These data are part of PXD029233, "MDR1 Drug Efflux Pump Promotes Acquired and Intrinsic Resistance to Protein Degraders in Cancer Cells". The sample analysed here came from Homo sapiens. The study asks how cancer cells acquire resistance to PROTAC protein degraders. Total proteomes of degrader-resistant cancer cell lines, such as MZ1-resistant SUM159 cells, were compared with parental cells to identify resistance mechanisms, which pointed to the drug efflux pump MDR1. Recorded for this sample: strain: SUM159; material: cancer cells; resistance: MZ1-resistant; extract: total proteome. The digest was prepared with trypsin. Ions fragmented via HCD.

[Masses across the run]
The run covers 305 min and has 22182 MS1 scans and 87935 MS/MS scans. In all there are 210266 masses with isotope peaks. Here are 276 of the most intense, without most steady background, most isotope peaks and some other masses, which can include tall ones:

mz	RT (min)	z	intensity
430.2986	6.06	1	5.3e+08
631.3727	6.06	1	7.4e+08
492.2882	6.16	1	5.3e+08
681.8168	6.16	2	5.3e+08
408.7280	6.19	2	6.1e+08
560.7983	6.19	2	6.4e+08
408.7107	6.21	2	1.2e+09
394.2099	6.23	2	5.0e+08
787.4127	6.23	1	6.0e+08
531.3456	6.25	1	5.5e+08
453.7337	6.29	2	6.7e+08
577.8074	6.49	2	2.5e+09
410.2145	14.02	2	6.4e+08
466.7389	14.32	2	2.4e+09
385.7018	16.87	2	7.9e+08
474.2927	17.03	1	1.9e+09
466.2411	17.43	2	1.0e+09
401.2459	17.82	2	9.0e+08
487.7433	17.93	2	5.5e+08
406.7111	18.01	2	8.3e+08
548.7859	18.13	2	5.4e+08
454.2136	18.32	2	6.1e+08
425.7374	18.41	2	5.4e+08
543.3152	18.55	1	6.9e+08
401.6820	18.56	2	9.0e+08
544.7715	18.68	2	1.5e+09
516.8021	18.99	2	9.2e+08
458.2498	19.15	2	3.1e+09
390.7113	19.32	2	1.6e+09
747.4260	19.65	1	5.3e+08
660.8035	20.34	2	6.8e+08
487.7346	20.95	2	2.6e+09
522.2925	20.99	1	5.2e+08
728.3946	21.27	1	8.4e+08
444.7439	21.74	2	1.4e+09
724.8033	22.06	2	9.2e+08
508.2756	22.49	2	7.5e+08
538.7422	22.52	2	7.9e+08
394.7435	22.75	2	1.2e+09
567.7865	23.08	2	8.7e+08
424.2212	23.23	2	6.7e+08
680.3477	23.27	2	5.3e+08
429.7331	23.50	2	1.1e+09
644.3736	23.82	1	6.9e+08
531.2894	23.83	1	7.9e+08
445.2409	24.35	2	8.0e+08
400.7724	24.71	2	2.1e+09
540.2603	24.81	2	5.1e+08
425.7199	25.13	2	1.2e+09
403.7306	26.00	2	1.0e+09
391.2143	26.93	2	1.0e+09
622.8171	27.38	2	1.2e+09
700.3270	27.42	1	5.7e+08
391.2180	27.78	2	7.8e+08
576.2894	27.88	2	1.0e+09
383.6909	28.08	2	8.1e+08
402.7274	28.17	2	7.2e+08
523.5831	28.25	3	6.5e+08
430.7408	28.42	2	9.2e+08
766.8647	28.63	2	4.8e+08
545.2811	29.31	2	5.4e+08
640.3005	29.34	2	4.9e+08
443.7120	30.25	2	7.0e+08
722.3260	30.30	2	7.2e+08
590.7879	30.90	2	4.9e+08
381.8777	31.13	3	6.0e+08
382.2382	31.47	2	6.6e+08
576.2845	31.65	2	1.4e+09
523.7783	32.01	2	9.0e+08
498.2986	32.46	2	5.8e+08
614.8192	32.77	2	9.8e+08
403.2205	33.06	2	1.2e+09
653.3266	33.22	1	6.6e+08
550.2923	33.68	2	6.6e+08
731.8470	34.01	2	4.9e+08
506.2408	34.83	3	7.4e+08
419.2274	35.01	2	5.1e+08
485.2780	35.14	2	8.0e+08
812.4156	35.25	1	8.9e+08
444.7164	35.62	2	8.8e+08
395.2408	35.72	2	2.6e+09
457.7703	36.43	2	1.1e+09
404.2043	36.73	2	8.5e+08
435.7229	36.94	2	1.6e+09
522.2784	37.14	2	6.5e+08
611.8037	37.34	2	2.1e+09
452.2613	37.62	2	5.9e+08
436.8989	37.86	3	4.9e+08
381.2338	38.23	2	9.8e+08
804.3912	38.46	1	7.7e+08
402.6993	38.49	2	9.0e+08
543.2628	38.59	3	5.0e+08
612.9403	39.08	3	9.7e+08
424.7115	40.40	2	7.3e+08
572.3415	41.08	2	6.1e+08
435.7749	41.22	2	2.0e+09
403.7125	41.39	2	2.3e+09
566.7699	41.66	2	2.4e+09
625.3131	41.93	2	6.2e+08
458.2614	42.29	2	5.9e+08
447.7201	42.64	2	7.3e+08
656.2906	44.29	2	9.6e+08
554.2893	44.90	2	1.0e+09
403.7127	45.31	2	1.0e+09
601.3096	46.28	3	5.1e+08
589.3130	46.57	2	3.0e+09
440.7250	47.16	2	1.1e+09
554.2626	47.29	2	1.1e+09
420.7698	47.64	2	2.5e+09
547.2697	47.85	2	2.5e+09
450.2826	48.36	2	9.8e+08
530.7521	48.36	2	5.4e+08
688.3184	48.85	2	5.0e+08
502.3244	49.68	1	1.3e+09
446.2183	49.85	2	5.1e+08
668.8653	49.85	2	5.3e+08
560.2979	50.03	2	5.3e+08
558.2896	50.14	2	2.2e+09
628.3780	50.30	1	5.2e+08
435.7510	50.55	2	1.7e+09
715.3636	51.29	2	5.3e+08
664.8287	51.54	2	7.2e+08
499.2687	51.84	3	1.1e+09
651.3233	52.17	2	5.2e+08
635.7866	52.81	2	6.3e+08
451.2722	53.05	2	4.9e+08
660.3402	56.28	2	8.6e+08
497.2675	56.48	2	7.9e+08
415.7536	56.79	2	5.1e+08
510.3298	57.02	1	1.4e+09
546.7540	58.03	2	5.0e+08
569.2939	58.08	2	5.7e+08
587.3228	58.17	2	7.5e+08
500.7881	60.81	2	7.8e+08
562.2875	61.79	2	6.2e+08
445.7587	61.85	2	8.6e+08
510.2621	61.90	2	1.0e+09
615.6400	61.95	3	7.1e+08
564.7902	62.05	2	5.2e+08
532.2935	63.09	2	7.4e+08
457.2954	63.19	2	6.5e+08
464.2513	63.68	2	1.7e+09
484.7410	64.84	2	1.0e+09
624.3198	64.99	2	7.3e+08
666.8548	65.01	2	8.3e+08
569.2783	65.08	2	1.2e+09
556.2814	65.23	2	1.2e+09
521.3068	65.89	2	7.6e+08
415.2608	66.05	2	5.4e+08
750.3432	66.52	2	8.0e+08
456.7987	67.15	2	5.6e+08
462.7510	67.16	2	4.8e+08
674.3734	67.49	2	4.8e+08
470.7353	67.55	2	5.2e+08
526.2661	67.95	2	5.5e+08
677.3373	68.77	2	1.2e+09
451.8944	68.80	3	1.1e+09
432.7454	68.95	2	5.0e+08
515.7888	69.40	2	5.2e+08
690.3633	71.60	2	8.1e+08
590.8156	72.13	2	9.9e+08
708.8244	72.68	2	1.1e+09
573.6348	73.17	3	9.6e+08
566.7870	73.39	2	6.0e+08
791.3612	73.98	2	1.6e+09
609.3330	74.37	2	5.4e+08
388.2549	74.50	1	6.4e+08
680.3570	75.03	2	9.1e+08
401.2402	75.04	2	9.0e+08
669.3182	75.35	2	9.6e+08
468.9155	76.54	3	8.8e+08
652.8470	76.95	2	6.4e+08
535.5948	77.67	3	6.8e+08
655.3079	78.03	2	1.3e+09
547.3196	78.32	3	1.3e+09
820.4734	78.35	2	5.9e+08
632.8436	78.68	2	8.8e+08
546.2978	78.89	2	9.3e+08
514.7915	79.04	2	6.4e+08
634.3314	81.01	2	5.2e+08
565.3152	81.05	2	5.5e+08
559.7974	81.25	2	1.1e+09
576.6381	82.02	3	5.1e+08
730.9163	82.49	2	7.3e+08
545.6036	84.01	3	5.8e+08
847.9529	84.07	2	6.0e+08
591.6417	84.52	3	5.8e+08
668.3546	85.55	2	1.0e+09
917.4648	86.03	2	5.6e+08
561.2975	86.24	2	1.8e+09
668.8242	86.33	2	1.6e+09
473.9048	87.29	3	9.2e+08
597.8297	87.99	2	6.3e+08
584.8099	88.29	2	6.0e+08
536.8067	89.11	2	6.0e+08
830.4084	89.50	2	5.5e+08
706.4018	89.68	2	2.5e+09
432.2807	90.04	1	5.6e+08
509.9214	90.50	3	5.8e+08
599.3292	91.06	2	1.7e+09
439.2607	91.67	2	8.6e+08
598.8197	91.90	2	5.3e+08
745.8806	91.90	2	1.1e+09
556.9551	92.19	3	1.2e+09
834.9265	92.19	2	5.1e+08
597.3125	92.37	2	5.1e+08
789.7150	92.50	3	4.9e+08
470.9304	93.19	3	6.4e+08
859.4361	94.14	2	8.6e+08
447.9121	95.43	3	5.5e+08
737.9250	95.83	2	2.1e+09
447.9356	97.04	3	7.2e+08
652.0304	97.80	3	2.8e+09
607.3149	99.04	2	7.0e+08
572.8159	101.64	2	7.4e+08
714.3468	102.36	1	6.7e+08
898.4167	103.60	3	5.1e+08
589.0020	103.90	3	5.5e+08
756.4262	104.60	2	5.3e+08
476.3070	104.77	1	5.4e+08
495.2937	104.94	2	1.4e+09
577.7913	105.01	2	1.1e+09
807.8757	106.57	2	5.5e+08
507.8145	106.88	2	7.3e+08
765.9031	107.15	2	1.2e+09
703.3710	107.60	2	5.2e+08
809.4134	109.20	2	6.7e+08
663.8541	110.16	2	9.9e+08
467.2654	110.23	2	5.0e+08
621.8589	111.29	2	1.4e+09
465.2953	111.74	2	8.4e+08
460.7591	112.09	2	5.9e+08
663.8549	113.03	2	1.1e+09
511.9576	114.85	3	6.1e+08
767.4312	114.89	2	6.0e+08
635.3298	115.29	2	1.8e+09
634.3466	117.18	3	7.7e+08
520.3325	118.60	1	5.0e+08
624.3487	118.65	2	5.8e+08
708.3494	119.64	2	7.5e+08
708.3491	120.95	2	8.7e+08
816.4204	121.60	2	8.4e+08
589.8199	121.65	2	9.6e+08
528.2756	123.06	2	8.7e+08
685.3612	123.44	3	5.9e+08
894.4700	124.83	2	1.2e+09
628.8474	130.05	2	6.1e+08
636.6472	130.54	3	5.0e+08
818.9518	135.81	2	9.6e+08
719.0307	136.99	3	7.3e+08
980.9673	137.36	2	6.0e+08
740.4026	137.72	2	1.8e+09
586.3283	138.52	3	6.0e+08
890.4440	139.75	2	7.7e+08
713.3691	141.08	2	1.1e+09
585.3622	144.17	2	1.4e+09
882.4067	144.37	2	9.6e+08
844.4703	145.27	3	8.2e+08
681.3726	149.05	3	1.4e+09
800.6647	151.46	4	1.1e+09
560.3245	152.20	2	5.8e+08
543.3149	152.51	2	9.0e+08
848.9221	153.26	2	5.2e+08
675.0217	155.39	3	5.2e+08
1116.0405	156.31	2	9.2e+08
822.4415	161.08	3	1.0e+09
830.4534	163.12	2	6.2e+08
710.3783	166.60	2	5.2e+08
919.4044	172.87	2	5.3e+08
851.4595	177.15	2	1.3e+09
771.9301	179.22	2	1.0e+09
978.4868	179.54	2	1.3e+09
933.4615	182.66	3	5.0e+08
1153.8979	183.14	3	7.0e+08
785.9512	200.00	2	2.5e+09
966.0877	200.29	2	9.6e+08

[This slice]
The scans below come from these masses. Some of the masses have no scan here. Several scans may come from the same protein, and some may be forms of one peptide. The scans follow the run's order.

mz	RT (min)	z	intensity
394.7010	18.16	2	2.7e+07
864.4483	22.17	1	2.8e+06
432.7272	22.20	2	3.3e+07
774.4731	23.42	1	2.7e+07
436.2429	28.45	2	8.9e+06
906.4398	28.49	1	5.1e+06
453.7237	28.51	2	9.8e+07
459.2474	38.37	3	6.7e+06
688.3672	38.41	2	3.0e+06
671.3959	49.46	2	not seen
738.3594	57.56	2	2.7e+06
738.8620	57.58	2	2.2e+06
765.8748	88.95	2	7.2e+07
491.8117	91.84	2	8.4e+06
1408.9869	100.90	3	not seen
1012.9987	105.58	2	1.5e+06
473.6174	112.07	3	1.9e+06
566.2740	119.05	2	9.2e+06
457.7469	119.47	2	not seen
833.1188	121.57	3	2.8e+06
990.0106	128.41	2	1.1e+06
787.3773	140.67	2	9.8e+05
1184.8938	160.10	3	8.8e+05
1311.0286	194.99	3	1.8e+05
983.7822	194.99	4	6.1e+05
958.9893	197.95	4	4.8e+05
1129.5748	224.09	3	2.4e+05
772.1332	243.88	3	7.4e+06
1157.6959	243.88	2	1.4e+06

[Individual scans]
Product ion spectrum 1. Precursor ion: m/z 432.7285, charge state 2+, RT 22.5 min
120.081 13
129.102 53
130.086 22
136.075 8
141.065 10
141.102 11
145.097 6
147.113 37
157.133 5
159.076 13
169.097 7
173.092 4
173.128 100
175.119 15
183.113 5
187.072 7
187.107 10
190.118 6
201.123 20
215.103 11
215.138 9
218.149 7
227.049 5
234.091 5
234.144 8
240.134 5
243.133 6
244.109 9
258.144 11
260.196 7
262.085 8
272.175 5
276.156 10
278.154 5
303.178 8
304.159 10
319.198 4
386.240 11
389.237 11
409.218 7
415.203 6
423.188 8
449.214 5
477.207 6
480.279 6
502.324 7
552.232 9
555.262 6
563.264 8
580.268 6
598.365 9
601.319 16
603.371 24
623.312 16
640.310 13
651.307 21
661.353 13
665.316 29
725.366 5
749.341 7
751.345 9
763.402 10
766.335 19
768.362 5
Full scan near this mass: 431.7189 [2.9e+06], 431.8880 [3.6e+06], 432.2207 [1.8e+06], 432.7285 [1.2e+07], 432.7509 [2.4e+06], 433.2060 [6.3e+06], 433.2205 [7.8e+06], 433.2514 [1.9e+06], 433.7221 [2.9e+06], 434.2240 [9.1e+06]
Interpretation: TC[+57.0215]TLLEK (0.99)
Fragment assignments: 129.102 is y(1)-H2O; 130.086 is y(1)-NH3; 147.113 is y(1); 234.091 is a(2); 258.144 is y(2)-H2O; 262.085 is b(2); 276.156 is y(2); 389.237 is y(3); 502.324 is y(4); 603.371 is y(5); 763.402 is y(6)

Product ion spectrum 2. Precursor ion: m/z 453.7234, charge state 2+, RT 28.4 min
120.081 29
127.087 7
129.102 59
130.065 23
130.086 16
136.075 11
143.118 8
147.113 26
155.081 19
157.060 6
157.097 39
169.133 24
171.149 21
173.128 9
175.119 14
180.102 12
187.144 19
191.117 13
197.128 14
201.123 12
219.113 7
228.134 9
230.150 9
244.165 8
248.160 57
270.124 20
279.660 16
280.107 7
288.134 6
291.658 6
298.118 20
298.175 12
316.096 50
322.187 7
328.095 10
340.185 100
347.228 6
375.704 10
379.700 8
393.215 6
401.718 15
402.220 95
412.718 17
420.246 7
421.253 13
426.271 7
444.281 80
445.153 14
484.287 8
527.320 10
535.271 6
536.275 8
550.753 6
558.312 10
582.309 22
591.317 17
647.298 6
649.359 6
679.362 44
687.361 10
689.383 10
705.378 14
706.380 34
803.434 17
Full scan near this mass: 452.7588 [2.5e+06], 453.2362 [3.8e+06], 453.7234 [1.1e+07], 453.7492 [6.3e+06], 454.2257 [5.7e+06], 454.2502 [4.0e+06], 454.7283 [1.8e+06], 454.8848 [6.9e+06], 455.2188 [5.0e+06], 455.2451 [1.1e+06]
Interpretation: EWM[+15.9949]PVTK (0.99)
Fragment assignments: 129.102 is y(1)-H2O; 130.086 is y(1)-NH3; 147.113 is y(1); 230.150 is y(2)-H2O; 248.160 is y(2); 288.134 is a(2); 298.118 is b(2)-H2O; 298.175 is internal PVT; 347.228 is y(3); 426.271 is y(4)-H2O; 444.281 is y(4); 445.153 is b(3)-H2O; 527.320 is y(5)-CH4SO; 591.317 is y(5)

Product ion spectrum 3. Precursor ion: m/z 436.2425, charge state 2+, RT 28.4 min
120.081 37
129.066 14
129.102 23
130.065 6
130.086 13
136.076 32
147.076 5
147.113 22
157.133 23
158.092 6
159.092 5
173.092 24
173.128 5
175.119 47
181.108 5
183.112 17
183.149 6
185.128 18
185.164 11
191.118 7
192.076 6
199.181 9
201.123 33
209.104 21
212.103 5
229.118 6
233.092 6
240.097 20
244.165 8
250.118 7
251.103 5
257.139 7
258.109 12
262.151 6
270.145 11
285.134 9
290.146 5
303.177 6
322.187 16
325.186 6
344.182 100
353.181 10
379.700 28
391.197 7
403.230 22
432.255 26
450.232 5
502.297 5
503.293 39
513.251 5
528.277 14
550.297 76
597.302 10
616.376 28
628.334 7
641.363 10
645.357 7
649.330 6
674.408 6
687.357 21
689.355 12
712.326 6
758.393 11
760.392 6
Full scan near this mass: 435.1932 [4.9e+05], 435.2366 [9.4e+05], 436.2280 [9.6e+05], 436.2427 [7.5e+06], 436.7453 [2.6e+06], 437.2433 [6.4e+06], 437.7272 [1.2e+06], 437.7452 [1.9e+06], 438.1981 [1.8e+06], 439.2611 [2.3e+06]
Interpretation: IAHFLDR (0.99)
Fragment assignments: 120.081 is imm. F; 157.133 is a(2); 158.092 is y(1)-NH3; 175.119 is y(1); 181.108 is internal AH-CO; 185.128 is b(2); 201.123 is internal LD-CO; 209.104 is internal AH; 229.118 is internal LD; 257.139 is internal HF-CO; 285.134 is internal HF; 290.146 is y(2); 322.187 is b(3); 344.182 is y(5)^2; 379.700 is y(6)^2; 403.230 is y(3); 550.297 is y(4); 687.357 is y(5); 758.393 is y(6)

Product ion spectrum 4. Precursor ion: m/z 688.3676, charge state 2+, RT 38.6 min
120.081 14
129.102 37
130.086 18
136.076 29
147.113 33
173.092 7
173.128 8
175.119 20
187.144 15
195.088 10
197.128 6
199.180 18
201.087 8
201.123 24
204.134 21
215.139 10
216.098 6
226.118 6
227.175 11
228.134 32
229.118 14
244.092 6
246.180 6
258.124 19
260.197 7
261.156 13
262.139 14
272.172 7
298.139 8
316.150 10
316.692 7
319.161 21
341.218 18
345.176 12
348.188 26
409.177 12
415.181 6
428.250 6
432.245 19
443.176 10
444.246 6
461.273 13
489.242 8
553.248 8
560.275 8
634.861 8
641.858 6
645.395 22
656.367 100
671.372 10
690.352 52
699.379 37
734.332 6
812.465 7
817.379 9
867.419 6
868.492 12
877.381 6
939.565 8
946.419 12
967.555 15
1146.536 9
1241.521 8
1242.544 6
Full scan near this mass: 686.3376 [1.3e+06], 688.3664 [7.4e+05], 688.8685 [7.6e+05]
Interpretation: LIRDEGLAVM[+15.9949]DK (0.90)
Fragment assignments: 129.102 is y(1)-H2O; 130.086 is y(1)-NH3; 147.113 is y(1); 199.180 is a(2); 227.175 is b(2); 262.139 is y(2); 345.176 is y(3)-CH4SO; 409.177 is y(3); 444.246 is y(4)-CH4SO; 656.367 is p-CH4SO^2; 868.492 is b(8); 939.565 is a(9); 967.555 is b(9)
Probably mixed in: VESLEQEAANER [z=2] - 175.119 is y(1); 229.118 is b(2); 316.150 is b(3); 489.242 is y(4); 560.275 is y(5); 817.379 is y(7); 946.419 is y(8); 1146.536 is y(10)

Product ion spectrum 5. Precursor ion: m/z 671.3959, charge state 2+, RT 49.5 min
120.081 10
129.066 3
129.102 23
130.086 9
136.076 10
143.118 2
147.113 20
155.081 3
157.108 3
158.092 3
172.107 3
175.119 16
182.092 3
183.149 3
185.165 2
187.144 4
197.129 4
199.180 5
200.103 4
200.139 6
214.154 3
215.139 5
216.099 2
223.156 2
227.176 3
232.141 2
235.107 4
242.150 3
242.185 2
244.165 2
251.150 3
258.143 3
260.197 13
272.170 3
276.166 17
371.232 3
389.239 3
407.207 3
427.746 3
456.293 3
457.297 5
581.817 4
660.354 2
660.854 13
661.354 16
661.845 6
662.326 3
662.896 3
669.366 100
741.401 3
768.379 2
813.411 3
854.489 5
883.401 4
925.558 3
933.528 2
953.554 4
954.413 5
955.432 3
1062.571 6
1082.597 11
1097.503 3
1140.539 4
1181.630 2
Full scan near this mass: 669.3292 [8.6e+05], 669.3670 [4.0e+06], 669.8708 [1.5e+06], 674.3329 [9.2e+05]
Interpretation: RTLQNQLVELK (0.99)
Fragment assignments: 129.102 is y(1)-H2O; 130.086 is y(1)-NH3; 147.113 is y(1); 242.185 is y(2)-H2O; 260.197 is y(2); 371.232 is y(3)-H2O; 389.239 is y(3); 427.746 is b(7)^2; 741.401 is b(6); 854.489 is b(7); 925.558 is a(8); 953.554 is b(8); 1082.597 is b(9)

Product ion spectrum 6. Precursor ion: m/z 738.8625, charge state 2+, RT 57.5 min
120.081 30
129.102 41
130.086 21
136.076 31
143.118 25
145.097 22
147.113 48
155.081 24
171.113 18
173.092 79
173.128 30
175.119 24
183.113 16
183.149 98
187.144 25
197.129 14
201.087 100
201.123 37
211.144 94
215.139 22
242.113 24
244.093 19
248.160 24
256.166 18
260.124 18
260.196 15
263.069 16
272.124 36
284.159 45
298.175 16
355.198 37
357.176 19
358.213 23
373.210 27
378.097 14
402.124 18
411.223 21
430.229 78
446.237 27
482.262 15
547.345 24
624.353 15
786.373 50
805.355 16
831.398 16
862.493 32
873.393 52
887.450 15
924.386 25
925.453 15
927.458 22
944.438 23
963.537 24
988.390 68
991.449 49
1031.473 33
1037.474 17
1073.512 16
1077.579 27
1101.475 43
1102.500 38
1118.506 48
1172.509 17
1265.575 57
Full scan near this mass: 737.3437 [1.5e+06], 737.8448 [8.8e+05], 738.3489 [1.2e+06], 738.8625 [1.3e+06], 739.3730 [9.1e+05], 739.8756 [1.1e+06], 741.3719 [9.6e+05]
Interpretation: PLFSSASPQDSSPR selected as M+1 (0.90)
Fragment assignments: 120.081 is imm. F; 175.119 is y(1); 183.149 is a(2); 211.144 is b(2); 272.124 is internal SSP; 358.213 is b(3); 446.237 is y(4); 786.373 is y(7); 873.393 is y(8); 944.438 is y(9); 1031.473 is y(10); 1101.475 is y(11)-NH3; 1118.506 is y(11); 1265.575 is y(12)

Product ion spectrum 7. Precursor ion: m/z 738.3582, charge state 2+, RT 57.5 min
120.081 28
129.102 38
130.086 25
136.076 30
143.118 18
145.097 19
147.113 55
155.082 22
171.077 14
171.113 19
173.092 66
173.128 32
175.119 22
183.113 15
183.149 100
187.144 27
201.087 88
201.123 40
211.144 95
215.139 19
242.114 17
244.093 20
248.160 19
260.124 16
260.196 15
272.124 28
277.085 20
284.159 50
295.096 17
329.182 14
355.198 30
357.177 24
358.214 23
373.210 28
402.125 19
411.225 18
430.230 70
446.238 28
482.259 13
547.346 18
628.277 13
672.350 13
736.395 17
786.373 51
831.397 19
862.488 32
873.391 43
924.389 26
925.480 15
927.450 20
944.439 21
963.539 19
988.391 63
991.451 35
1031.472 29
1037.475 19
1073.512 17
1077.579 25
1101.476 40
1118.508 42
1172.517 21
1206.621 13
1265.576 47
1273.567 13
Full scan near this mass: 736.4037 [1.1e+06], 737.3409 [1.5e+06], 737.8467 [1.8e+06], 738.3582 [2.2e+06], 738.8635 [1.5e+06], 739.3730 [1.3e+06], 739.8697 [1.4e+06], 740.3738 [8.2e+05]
Interpretation: PLFSSASPQDSSPR (0.90)
Fragment assignments: 120.081 is imm. F; 175.119 is y(1); 183.149 is a(2); 211.144 is b(2); 272.124 is internal SSP; 358.214 is b(3); 446.238 is y(4); 786.373 is y(7); 944.439 is y(9); 1031.472 is y(10); 1101.476 is y(11)-NH3; 1118.508 is y(11); 1265.576 is y(12)
Probably mixed in: ISTAIDDM[+15.9949]EAYTK [z=2] - 147.113 is y(1); 201.123 is b(2); 248.160 is y(2); 373.210 is b(4); 411.225 is y(3); 482.259 is y(4); 988.391 is y(8); 1172.517 is y(10); 1273.567 is y(11)

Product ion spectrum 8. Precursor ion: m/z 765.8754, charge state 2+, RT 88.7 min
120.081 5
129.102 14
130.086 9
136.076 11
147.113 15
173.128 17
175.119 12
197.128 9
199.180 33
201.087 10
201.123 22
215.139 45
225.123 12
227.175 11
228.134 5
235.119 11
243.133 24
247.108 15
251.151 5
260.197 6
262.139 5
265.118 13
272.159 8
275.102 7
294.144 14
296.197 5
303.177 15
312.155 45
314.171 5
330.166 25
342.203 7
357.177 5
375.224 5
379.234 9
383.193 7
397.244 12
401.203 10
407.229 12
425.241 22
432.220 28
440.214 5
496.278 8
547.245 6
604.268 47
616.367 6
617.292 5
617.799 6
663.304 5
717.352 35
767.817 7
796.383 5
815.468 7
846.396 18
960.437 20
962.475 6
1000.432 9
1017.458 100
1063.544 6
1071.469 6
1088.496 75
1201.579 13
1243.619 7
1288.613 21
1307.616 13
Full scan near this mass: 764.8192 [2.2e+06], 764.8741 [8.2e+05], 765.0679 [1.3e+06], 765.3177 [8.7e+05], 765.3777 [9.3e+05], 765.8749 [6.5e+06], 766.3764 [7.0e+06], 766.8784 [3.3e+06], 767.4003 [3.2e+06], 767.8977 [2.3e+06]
Interpretation: ELSLAGNELGDEGAR (0.99)
Fragment assignments: 173.128 is internal LS-CO; 175.119 is y(1); 201.123 is internal LS; 215.139 is a(2); 225.123 is b(2)-H2O; 243.133 is b(2); 272.159 is internal SLA; 303.177 is y(3); 312.155 is b(3)-H2O; 330.166 is b(3); 357.177 is internal NEL; 425.241 is b(4)-H2O; 432.220 is y(4); 496.278 is b(5)-H2O; 547.245 is y(5); 604.268 is y(6); 717.352 is y(7); 796.383 is b(8)-H2O; 846.396 is y(8); 960.437 is y(9); 1000.432 is y(10)-NH3; 1017.458 is y(10); 1071.469 is y(11)-NH3; 1088.496 is y(11); 1201.579 is y(12); 1288.613 is y(13)

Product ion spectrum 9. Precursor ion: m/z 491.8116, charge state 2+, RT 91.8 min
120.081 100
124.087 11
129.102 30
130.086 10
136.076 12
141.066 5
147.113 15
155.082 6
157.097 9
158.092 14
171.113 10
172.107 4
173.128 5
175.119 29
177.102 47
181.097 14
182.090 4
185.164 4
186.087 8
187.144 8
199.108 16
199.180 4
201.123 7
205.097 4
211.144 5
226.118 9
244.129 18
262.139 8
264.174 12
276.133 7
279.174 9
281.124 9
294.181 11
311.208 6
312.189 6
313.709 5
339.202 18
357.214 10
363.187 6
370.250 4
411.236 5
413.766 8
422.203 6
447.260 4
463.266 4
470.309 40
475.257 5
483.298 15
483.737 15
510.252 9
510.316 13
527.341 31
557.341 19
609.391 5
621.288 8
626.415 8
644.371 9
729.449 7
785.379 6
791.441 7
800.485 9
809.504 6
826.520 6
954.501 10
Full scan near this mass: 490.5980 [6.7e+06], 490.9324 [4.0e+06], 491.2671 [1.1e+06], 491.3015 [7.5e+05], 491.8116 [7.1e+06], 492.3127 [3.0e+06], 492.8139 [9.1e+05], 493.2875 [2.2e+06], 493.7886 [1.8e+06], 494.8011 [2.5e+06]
Interpretation: [+43.0058]-LSIVPVRR (0.85)
Fragment assignments: 129.102 is a(1); 157.097 is b(1); 158.092 is y(1)-NH3; 175.119 is y(1); 226.118 is b(2)-H2O; 244.129 is b(2); 264.174 is y(4)^2; 313.709 is y(5)^2; 339.202 is b(3)-H2O; 357.214 is b(3); 370.250 is y(6)^2; 413.766 is y(7)^2; 483.298 is p-NH3^2; 510.316 is y(4)-NH3; 527.341 is y(4); 626.415 is y(5); 809.504 is y(7)-NH3; 826.520 is y(7)

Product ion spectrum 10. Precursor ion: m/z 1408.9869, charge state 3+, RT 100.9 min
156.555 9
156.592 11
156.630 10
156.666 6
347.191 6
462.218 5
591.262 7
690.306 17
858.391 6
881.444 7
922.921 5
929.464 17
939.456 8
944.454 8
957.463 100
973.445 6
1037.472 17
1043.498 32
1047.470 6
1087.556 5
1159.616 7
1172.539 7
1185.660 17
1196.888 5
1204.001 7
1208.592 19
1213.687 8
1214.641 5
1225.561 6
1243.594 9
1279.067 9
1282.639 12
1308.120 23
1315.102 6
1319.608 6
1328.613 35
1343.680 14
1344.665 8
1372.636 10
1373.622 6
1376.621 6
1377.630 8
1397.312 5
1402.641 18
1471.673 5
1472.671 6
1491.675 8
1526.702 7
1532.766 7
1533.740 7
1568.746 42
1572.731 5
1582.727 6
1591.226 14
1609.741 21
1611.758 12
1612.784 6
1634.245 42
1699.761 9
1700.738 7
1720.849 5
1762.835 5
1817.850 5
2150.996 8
Interpretation: ERSTSEPAVPPEEAEPHTEPEEQVPVEAEPQNIEDEAK selected as M+1 (0.90)
Fragment assignments: 347.191 is y(3); 462.218 is y(4); 591.262 is y(5); 690.306 is b(6); 858.391 is b(8); 929.464 is a(9); 939.456 is b(9)-H2O; 957.463 is b(9); 1037.472 is b(19)^2; 1043.498 is y(9); 1172.539 is y(10); 1225.561 is y(11)-H2O; 1243.594 is y(11); 1279.067 is b(23)^2; 1308.120 is y(23)^2; 1319.608 is b(24)-H2O^2; 1328.613 is b(24)^2; 1372.636 is y(12); 1402.641 is p-H2O^3; 1471.673 is y(13); 1472.671 is y(26)^2; 1526.702 is b(28)^2; 1568.746 is y(14); 1582.727 is b(29)-NH3^2; 1591.226 is b(29)^2; 1609.741 is b(15); 1634.245 is y(29)^2; 2150.996 is y(19)

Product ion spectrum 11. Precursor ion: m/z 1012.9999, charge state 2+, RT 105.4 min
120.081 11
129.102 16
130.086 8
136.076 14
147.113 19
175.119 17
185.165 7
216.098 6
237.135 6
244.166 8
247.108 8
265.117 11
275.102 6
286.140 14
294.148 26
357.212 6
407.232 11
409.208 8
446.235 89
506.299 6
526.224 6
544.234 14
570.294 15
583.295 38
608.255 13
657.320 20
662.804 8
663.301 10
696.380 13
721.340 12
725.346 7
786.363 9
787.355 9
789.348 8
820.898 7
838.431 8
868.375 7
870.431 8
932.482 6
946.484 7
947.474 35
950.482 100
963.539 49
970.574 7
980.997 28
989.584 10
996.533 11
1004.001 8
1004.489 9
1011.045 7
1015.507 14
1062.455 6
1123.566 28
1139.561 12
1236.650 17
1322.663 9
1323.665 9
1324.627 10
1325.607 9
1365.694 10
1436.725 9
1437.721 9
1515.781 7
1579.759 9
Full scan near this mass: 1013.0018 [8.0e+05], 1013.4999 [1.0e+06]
Interpretation: LGDVGM[+15.9949]AELC[+57.0215]PGLLHPSSR (0.99)
Fragment assignments: 175.119 is y(1); 286.140 is b(3); 446.235 is y(4); 583.295 is y(5); 696.380 is y(6); 725.346 is b(8)-CH4SO; 789.348 is b(8); 820.898 is y(15)^2; 838.431 is y(16)-CH4SO^2; 870.431 is y(16)^2; 963.539 is y(9); 980.997 is p-CH4SO^2; 1004.001 is p-H2O^2; 1004.489 is p-NH3^2; 1062.455 is b(10); 1123.566 is y(10); 1236.650 is y(11); 1365.694 is y(12); 1436.725 is y(13); 1437.721 is y(13) 13C; 1579.759 is b(15)

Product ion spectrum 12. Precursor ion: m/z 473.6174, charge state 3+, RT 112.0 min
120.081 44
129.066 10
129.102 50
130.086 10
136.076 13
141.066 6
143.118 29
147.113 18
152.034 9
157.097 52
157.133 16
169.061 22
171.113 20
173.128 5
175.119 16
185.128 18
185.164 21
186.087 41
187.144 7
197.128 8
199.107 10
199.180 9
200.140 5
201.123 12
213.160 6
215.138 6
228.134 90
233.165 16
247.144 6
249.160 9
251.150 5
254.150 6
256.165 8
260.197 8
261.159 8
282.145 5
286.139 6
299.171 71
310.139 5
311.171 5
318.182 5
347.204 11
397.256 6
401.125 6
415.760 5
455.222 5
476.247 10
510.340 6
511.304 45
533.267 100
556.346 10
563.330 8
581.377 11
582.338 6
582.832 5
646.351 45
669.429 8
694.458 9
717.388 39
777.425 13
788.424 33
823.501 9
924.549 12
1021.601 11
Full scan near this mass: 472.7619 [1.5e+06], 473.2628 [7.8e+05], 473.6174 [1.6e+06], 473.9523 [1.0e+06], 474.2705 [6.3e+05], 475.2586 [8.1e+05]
Interpretation: GQIVPTELALHLK (0.99)
Fragment assignments: 129.102 is y(1)-H2O; 130.086 is y(1)-NH3; 147.113 is y(1); 169.061 is b(2)-NH3; 186.087 is b(2); 260.197 is y(2); 282.145 is b(3)-NH3; 299.171 is b(3); 397.256 is y(3); 510.340 is y(4); 511.304 is y(9)^2; 581.377 is y(5); 694.458 is y(6); 823.501 is y(7); 924.549 is y(8); 1021.601 is y(9)

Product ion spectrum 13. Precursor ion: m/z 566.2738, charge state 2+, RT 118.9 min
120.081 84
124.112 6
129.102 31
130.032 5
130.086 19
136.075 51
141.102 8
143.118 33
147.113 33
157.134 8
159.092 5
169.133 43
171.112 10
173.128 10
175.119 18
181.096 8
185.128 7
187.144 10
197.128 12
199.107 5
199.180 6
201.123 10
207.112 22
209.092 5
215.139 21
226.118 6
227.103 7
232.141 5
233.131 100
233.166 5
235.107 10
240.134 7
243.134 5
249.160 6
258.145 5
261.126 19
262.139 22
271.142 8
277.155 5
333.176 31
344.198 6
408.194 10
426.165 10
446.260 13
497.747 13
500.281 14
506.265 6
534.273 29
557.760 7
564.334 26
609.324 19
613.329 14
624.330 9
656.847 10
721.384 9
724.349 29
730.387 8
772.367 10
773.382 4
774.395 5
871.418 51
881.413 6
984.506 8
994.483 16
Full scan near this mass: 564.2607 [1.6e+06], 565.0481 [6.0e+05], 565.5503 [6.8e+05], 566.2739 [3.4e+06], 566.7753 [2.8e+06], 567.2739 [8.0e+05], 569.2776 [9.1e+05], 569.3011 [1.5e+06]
Interpretation: M[+15.9949]LFDYLADK (0.99)
Fragment assignments: 120.081 is imm. F; 129.102 is y(1)-H2O; 130.086 is y(1)-NH3; 136.075 is imm. Y; 147.113 is y(1); 157.134 is internal LA-CO; 185.128 is internal LA; 197.128 is b(2)-CH4SO; 233.131 is a(2); 249.160 is internal YL-CO; 261.126 is b(2); 262.139 is y(2); 277.155 is internal YL; 333.176 is y(3); 344.198 is b(3)-CH4SO; 408.194 is b(3); 426.165 is internal FDY; 446.260 is y(4); 534.273 is p-CH4SO^2; 557.760 is p-NH3^2; 609.324 is y(5); 724.349 is y(6); 871.418 is y(7); 984.506 is y(8)

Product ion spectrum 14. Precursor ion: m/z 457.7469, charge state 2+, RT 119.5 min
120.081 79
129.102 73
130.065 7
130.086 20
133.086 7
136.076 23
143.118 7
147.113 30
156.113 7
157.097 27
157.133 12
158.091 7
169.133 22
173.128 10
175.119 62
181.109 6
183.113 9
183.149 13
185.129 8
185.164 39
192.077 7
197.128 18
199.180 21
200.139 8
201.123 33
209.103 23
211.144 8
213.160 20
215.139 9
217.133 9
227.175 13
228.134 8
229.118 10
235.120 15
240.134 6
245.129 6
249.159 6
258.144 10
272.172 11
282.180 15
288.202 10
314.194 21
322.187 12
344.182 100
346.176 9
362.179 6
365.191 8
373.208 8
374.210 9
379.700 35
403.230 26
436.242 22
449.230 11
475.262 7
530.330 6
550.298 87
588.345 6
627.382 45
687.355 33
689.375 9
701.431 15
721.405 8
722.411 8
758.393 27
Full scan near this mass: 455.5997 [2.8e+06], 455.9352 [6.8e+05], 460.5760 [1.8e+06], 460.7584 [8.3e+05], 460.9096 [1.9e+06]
Relative to scan 3, the neutral mass is about 43.01 Da heavier. Recurring here: scan 3's y(1), y(3), y(4), y(5), y(5)^2, y(6) and y(6)^2. Shifted by that mass: that scan's b(2) to 228.134, b(3) to 365.191.
Interpretation: [+43.0058]-IAHFLDR (0.85)
Fragment assignments: 120.081 is imm. F; 129.102 is a(1); 157.097 is b(1); 158.091 is y(1)-NH3; 175.119 is y(1); 181.109 is internal AH-CO; 200.139 is a(2); 201.123 is internal LD-CO; 209.103 is internal AH; 228.134 is b(2); 229.118 is internal LD; 344.182 is y(5)^2; 365.191 is b(3); 379.700 is y(6)^2; 403.230 is y(3); 449.230 is p-NH3^2; 550.298 is y(4); 687.355 is y(5); 758.393 is y(6)

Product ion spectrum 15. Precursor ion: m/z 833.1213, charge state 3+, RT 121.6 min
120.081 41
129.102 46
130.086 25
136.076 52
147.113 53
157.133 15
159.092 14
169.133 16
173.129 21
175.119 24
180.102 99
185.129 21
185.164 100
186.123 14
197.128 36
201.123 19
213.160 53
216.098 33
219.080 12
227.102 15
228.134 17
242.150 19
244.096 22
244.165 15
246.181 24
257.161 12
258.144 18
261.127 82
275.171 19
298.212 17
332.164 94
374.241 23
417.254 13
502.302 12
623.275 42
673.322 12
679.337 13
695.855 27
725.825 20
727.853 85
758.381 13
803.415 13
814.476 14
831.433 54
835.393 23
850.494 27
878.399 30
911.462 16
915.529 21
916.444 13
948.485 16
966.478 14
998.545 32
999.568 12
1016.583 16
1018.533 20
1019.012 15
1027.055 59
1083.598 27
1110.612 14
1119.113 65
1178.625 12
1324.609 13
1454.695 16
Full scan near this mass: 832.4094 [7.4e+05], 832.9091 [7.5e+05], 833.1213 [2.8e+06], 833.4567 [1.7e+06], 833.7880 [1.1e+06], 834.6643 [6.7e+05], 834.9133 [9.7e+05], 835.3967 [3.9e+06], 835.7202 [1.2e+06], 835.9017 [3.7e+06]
Interpretation: LM[+15.9949]ALGPIRLEQDQTTAQLQVQK (0.90)
Fragment assignments: 129.102 is y(1)-H2O; 130.086 is y(1)-NH3; 147.113 is y(1); 197.128 is b(2)-CH4SO; 242.150 is internal ALG; 257.161 is y(2)-H2O; 258.144 is y(2)-NH3; 261.127 is b(2); 275.171 is y(2); 332.164 is b(3); 374.241 is y(3); 502.302 is y(4); 814.476 is y(7); 850.494 is b(8)-H2O; 915.529 is y(8); 1016.583 is y(9); 1018.533 is y(18)-NH3^2; 1027.055 is y(18)^2; 1083.598 is y(19)^2; 1110.612 is y(20)-NH3^2; 1119.113 is y(20)^2

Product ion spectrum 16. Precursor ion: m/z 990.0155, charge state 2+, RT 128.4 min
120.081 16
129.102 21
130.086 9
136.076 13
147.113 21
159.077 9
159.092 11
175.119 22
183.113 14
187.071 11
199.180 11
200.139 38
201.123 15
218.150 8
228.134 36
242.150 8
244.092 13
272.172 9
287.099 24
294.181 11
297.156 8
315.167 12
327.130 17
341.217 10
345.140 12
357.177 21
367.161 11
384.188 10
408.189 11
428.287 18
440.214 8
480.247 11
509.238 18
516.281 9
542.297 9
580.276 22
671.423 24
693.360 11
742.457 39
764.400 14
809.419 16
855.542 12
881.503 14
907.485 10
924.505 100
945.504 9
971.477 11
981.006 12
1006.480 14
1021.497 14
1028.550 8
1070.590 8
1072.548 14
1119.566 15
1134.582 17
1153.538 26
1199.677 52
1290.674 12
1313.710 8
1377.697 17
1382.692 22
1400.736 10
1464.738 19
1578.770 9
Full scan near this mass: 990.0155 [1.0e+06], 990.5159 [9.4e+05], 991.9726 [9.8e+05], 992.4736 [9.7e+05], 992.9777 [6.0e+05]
Interpretation: QVSSLSSGVIQEALATNM[+15.9949]K (0.95)
Fragment assignments: 129.102 is y(1)-H2O; 130.086 is y(1)-NH3; 147.113 is y(1); 200.139 is a(2); 228.134 is b(2); 297.156 is b(3)-H2O; 315.167 is b(3); 341.217 is internal VIQ; 384.188 is b(4)-H2O; 408.189 is y(3); 509.238 is y(4); 516.281 is y(5)-CH4SO; 580.276 is y(5); 693.360 is y(6); 764.400 is y(7); 981.006 is p-H2O^2; 1021.497 is y(9); 1070.590 is y(10)-CH4SO; 1134.582 is y(10); 1290.674 is y(12); 1313.710 is y(13)-CH4SO; 1377.697 is y(13); 1400.736 is y(14)-CH4SO; 1464.738 is y(14)

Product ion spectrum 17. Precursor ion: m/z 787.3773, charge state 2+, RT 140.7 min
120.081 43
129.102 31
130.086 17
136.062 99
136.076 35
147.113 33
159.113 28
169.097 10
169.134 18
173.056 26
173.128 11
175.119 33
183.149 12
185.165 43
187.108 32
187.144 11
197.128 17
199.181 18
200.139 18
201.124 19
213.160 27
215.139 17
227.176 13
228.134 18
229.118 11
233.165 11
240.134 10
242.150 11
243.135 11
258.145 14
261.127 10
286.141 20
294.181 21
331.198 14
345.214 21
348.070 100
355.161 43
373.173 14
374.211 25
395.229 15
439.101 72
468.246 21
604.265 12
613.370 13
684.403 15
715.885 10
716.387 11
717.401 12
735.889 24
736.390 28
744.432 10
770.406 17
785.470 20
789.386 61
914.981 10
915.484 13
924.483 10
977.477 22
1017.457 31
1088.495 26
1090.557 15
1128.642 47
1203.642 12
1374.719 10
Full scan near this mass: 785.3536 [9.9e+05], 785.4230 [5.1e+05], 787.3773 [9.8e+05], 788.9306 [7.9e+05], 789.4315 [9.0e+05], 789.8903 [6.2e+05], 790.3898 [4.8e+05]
Against scan 8, this peptide measures about 43.00 Da heavier. Recurring here: scan 8's y(1), y(6), y(10) and y(11). Moved by the same mass: that scan's b(2) to 286.141, b(3) to 373.173.
Interpretation: [+43.0058]-ELSLAGNELGDEGAR (0.90)
Fragment assignments: 173.056 is b(1); 175.119 is y(1); 258.145 is a(2); 286.141 is b(2); 355.161 is b(3)-H2O; 373.173 is b(3); 468.246 is b(4)-H2O; 604.265 is y(6); 1017.457 is y(10); 1088.495 is y(11)

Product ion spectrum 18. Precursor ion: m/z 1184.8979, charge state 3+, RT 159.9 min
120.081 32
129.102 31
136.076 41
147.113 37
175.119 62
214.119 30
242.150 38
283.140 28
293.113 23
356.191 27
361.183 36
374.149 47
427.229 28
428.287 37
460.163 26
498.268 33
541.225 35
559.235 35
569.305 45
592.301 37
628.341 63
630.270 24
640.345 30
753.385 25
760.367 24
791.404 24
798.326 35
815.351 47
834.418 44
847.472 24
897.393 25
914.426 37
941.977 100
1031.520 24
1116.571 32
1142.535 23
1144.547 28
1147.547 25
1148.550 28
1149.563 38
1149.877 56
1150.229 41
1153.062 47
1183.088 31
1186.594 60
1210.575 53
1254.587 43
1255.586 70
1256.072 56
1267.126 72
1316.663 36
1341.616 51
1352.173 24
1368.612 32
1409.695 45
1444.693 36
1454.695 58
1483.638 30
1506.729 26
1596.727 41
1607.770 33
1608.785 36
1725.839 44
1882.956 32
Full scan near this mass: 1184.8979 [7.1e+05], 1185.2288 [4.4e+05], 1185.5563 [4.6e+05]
Interpretation: unassigned

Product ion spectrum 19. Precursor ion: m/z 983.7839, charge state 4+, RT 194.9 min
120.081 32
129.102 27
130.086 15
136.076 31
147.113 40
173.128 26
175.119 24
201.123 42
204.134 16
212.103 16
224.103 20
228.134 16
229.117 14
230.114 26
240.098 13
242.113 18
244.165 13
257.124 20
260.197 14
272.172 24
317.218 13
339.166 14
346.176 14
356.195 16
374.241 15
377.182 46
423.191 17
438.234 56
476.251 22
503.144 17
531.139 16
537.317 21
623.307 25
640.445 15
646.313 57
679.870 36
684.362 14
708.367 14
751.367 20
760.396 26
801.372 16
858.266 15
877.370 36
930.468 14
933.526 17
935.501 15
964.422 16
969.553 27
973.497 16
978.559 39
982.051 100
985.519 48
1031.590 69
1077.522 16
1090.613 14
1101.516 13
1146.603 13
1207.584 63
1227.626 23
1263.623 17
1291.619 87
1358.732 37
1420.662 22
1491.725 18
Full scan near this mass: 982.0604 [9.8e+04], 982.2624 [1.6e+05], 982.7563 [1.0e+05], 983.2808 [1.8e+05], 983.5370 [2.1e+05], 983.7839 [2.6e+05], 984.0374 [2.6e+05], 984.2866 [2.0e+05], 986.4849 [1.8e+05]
Interpretation: QQVQQLQVLLLQAHGGTLPGSITVEPSENLQSLM[+15.9949]EK selected as M+2 (0.80)
Fragment assignments: 129.102 is y(1)-H2O; 130.086 is y(1)-NH3; 147.113 is y(1); 224.103 is internal PGS-H2O; 240.098 is b(2)-NH3; 242.113 is internal PGS; 257.124 is b(2); 339.166 is b(3)-NH3; 356.195 is b(3); 423.191 is y(3); 623.307 is y(5); 646.313 is y(11)^2; 708.367 is b(6)-NH3; 751.367 is y(6); 935.501 is b(8)-NH3; 969.553 is b(18)-H2O^2; 978.559 is b(18)^2; 1227.626 is y(11)-CH4SO; 1291.619 is y(11); 1420.662 is y(12)

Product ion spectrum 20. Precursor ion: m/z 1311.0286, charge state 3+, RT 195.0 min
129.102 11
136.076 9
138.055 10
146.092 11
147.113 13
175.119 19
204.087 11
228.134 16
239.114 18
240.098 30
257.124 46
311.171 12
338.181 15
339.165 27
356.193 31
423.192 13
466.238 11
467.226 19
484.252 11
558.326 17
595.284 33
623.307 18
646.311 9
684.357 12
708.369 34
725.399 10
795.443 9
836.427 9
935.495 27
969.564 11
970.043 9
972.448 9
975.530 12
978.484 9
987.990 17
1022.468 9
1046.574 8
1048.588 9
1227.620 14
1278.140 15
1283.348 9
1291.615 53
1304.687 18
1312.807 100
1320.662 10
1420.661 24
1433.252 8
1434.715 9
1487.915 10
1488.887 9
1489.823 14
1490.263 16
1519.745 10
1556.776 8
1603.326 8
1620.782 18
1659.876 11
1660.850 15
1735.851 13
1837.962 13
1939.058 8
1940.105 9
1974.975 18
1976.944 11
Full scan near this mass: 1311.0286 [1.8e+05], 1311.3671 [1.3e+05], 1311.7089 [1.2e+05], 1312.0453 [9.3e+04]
Interpretation: QQVQQLQVLLLQAHGGTLPGSITVEPSENLQSLM[+15.9949]EK selected as M+1 (0.85)
Fragment assignments: 129.102 is y(1)-H2O; 147.113 is y(1); 228.134 is internal QV; 239.114 is b(2)-H2O; 240.098 is b(2)-NH3; 257.124 is b(2); 338.181 is b(3)-H2O; 339.165 is b(3)-NH3; 356.193 is b(3); 423.192 is y(3); 466.238 is b(4)-H2O; 467.226 is b(4)-NH3; 484.252 is b(4); 595.284 is b(5)-NH3; 623.307 is y(5); 646.311 is y(11)^2; 708.369 is b(6)-NH3; 725.399 is b(6); 836.427 is b(7)-NH3; 935.495 is b(8)-NH3; 969.564 is b(18)-H2O^2; 970.043 is b(18)-NH3^2; 978.484 is y(8); 987.990 is y(18)^2; 1046.574 is b(20)-H2O^2; 1048.588 is b(9)-NH3; 1227.620 is y(11)-CH4SO; 1291.615 is y(11); 1304.687 is p-H2O^3; 1420.661 is y(12); 1433.252 is y(27)^2; 1519.745 is y(13); 1556.776 is y(14)-CH4SO; 1603.326 is y(30)^2; 1620.782 is y(14); 1659.876 is y(31)^2; 1939.058 is b(18)-NH3; 1974.975 is y(18)

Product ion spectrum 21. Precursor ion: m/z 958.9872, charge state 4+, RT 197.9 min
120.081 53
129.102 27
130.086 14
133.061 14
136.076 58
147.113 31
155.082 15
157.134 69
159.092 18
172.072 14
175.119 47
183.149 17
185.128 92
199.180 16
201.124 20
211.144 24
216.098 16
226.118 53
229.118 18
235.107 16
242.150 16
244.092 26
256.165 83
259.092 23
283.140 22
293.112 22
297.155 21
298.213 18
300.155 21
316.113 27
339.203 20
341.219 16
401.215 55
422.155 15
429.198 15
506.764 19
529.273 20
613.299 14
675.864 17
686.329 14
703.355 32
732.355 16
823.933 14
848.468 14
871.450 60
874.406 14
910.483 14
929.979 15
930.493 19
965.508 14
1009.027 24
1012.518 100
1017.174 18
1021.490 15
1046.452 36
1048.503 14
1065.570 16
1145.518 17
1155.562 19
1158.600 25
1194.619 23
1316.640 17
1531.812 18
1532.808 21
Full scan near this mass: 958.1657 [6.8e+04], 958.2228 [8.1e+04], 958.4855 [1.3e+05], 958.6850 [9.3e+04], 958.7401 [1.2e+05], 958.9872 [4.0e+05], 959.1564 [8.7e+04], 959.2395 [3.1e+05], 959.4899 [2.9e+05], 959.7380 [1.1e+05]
Interpretation: SLQTYLKSSGSVASLPQSDRSSSSSQESLNRPFSSK (0.25) or ALALDEAVSQSTQITEFHDKIEPM[+15.9949]LETLENLSSR selected as M+1 (0.10)
Fragment assignments, taking the likeliest candidate: 120.081 is imm. F; 129.102 is y(1)-H2O; 130.086 is y(1)-NH3; 136.076 is imm. Y; 147.113 is y(1); 201.124 is b(2); 1065.570 is b(10)

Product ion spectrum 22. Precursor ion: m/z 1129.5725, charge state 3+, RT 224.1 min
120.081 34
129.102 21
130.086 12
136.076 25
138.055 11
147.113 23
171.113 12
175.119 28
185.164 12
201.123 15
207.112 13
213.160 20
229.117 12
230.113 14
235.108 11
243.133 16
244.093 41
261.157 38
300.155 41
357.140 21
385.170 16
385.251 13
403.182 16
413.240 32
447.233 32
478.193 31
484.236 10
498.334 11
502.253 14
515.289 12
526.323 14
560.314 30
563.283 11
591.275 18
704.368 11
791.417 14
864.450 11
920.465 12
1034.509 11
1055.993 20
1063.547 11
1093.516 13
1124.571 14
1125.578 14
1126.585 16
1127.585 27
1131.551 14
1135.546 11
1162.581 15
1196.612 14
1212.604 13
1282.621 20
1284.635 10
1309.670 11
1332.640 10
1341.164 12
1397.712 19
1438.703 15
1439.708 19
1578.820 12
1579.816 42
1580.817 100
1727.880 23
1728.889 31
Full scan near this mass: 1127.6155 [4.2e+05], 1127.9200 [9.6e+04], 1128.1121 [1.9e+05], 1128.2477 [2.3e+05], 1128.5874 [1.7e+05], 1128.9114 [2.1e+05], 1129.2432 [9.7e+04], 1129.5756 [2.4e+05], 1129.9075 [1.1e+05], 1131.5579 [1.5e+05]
Interpretation: SFQDILEQTAAQVDALQGHLQQM[+15.9949]EQEALVK selected as M+2 (0.90)
Fragment assignments: 120.081 is imm. F; 129.102 is y(1)-H2O; 130.086 is y(1)-NH3; 147.113 is y(1); 207.112 is a(2); 235.108 is b(2); 478.193 is b(4); 563.283 is a(5); 591.275 is b(5); 704.368 is b(6); 1126.585 is y(20)^2; 1212.604 is y(22)^2; 1332.640 is b(12); 1341.164 is y(24)^2; 1397.712 is y(25)^2

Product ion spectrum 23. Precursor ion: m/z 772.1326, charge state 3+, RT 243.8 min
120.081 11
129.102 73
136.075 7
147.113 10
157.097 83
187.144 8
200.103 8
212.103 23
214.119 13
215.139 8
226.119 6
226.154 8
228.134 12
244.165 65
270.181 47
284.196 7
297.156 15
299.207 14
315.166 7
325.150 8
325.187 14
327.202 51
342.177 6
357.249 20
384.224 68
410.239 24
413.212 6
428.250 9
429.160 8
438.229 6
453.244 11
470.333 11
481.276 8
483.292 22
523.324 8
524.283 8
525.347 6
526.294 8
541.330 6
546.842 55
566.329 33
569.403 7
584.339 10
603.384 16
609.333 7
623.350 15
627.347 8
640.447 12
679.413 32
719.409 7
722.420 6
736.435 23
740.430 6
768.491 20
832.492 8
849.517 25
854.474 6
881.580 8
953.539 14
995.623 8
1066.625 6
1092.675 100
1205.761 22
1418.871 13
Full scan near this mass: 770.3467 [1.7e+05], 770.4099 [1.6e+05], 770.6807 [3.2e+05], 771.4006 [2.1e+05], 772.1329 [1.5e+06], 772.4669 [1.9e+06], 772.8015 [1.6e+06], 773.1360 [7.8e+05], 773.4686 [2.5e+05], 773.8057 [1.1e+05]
Interpretation: [+43.0058]-LLGGVTIAQGGVLPNIQAVLLPK (0.90)
Fragment assignments: 129.102 is a(1); 147.113 is y(1); 157.097 is b(1); 187.144 is internal TI-CO; 200.103 is internal AQ; 212.103 is internal PN; 214.119 is internal GGV; 215.139 is internal TI; 226.154 is y(2)-H2O; 228.134 is internal NI; 244.165 is y(2); 270.181 is b(2); 284.196 is internal AVL; 299.207 is a(3); 315.166 is internal GGVT; 325.187 is internal LPN; 327.202 is b(3); 342.177 is internal QGGV; 357.249 is y(3); 384.224 is b(4); 453.244 is internal PNIQ; 470.333 is y(4); 483.292 is b(5); 524.283 is internal PNIQA; 546.842 is y(10)^2; 566.329 is b(6)-H2O; 569.403 is y(5); 584.339 is b(6); 603.384 is y(11)^2; 623.350 is internal PNIQAV; 679.413 is b(7)-H2O; 768.491 is y(7); 881.580 is y(8); 953.539 is b(10); 995.623 is y(9); 1092.675 is y(10); 1205.761 is y(11); 1418.871 is y(14)

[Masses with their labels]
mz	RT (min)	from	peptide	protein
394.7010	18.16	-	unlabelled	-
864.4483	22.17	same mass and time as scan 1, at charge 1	TC[+57.0215]TLLEK	ASPH
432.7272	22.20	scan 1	TC[+57.0215]TLLEK	ASPH
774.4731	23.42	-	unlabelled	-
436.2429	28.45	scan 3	IAHFLDR	EIF3E
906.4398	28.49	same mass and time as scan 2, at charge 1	EWM[+15.9949]PVTK	RPS2
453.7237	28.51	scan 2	EWM[+15.9949]PVTK	RPS2
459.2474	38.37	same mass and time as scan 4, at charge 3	LIRDEGLAVM[+15.9949]DK	ASPH
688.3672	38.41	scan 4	LIRDEGLAVM[+15.9949]DK	ASPH
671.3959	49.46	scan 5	RTLQNQLVELK	MACF1
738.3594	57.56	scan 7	PLFSSASPQDSSPR	-
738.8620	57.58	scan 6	PLFSSASPQDSSPR selected as M+1	-
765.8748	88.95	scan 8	ELSLAGNELGDEGAR	RNH1
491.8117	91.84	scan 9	[+43.0058]-LSIVPVRR	RPS2
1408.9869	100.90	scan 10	ERSTSEPAVPPEEAEPHTEPEEQVPVEAEPQNIEDEAK selected as M+1	ASPH
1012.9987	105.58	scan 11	LGDVGM[+15.9949]AELC[+57.0215]PGLLHPSSR	RNH1
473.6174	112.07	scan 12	GQIVPTELALHLK	HPS3
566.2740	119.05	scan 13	M[+15.9949]LFDYLADK	EIF3E
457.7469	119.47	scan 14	[+43.0058]-IAHFLDR	EIF3E
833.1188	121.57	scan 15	LM[+15.9949]ALGPIRLEQDQTTAQLQVQK	MACF1
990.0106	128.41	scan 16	QVSSLSSGVIQEALATNM[+15.9949]K	MACF1
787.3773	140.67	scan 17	[+43.0058]-ELSLAGNELGDEGAR	RNH1
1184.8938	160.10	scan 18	unlabelled	-
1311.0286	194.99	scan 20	QQVQQLQVLLLQAHGGTLPGSITVEPSENLQSLM[+15.9949]EK selected as M+1	KIF4A
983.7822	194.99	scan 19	QQVQQLQVLLLQAHGGTLPGSITVEPSENLQSLM[+15.9949]EK selected as M+2 (uncertain)	KIF4A, if the peptide is right
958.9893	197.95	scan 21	SLQTYLKSSGSVASLPQSDRSSSSSQESLNRPFSSK (only a guess)	-
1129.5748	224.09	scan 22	SFQDILEQTAAQVDALQGHLQQM[+15.9949]EQEALVK selected as M+2	MACF1
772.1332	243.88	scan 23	[+43.0058]-LLGGVTIAQGGVLPNIQAVLLPK	H2AX (or a close relative)
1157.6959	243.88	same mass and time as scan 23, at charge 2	[+43.0058]-LLGGVTIAQGGVLPNIQAVLLPK	H2AX (or a close relative)

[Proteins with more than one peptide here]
- Scans 1, 4 and 10: 3 peptides of Aspartyl/asparaginyl beta-hydroxylase (ASPH, Q12797). These scans cover residues 111-148, 596-607 and 647-653 of its 758 residues.
- Scans 2 and 9: 2 peptides of Small ribosomal subunit protein uS5 (RPS2, P15880). These scans cover residues 59-65 and 160-167 of its 293 residues.
- Scans 3, 13 and 14: 2 peptides of Eukaryotic translation initiation factor 3 subunit E (EIF3E, P60228). These scans cover residues 10-16 and 112-120 of its 445 residues.
- Scans 5, 15, 16 and 22: 4 peptides of Microtubule-actin cross-linking factor 1, isoforms 1/2/3/4/5 (MACF1, Q9UPN3). These scans cover residues 3581-3610, 4139-4157, 4876-4886 and 5694-5715 of its 7388 residues.
- Scans 8, 11 and 17: 2 peptides of Ribonuclease inhibitor (RNH1, P13489). These scans cover residues 239-257 and 288-302 of its 461 residues.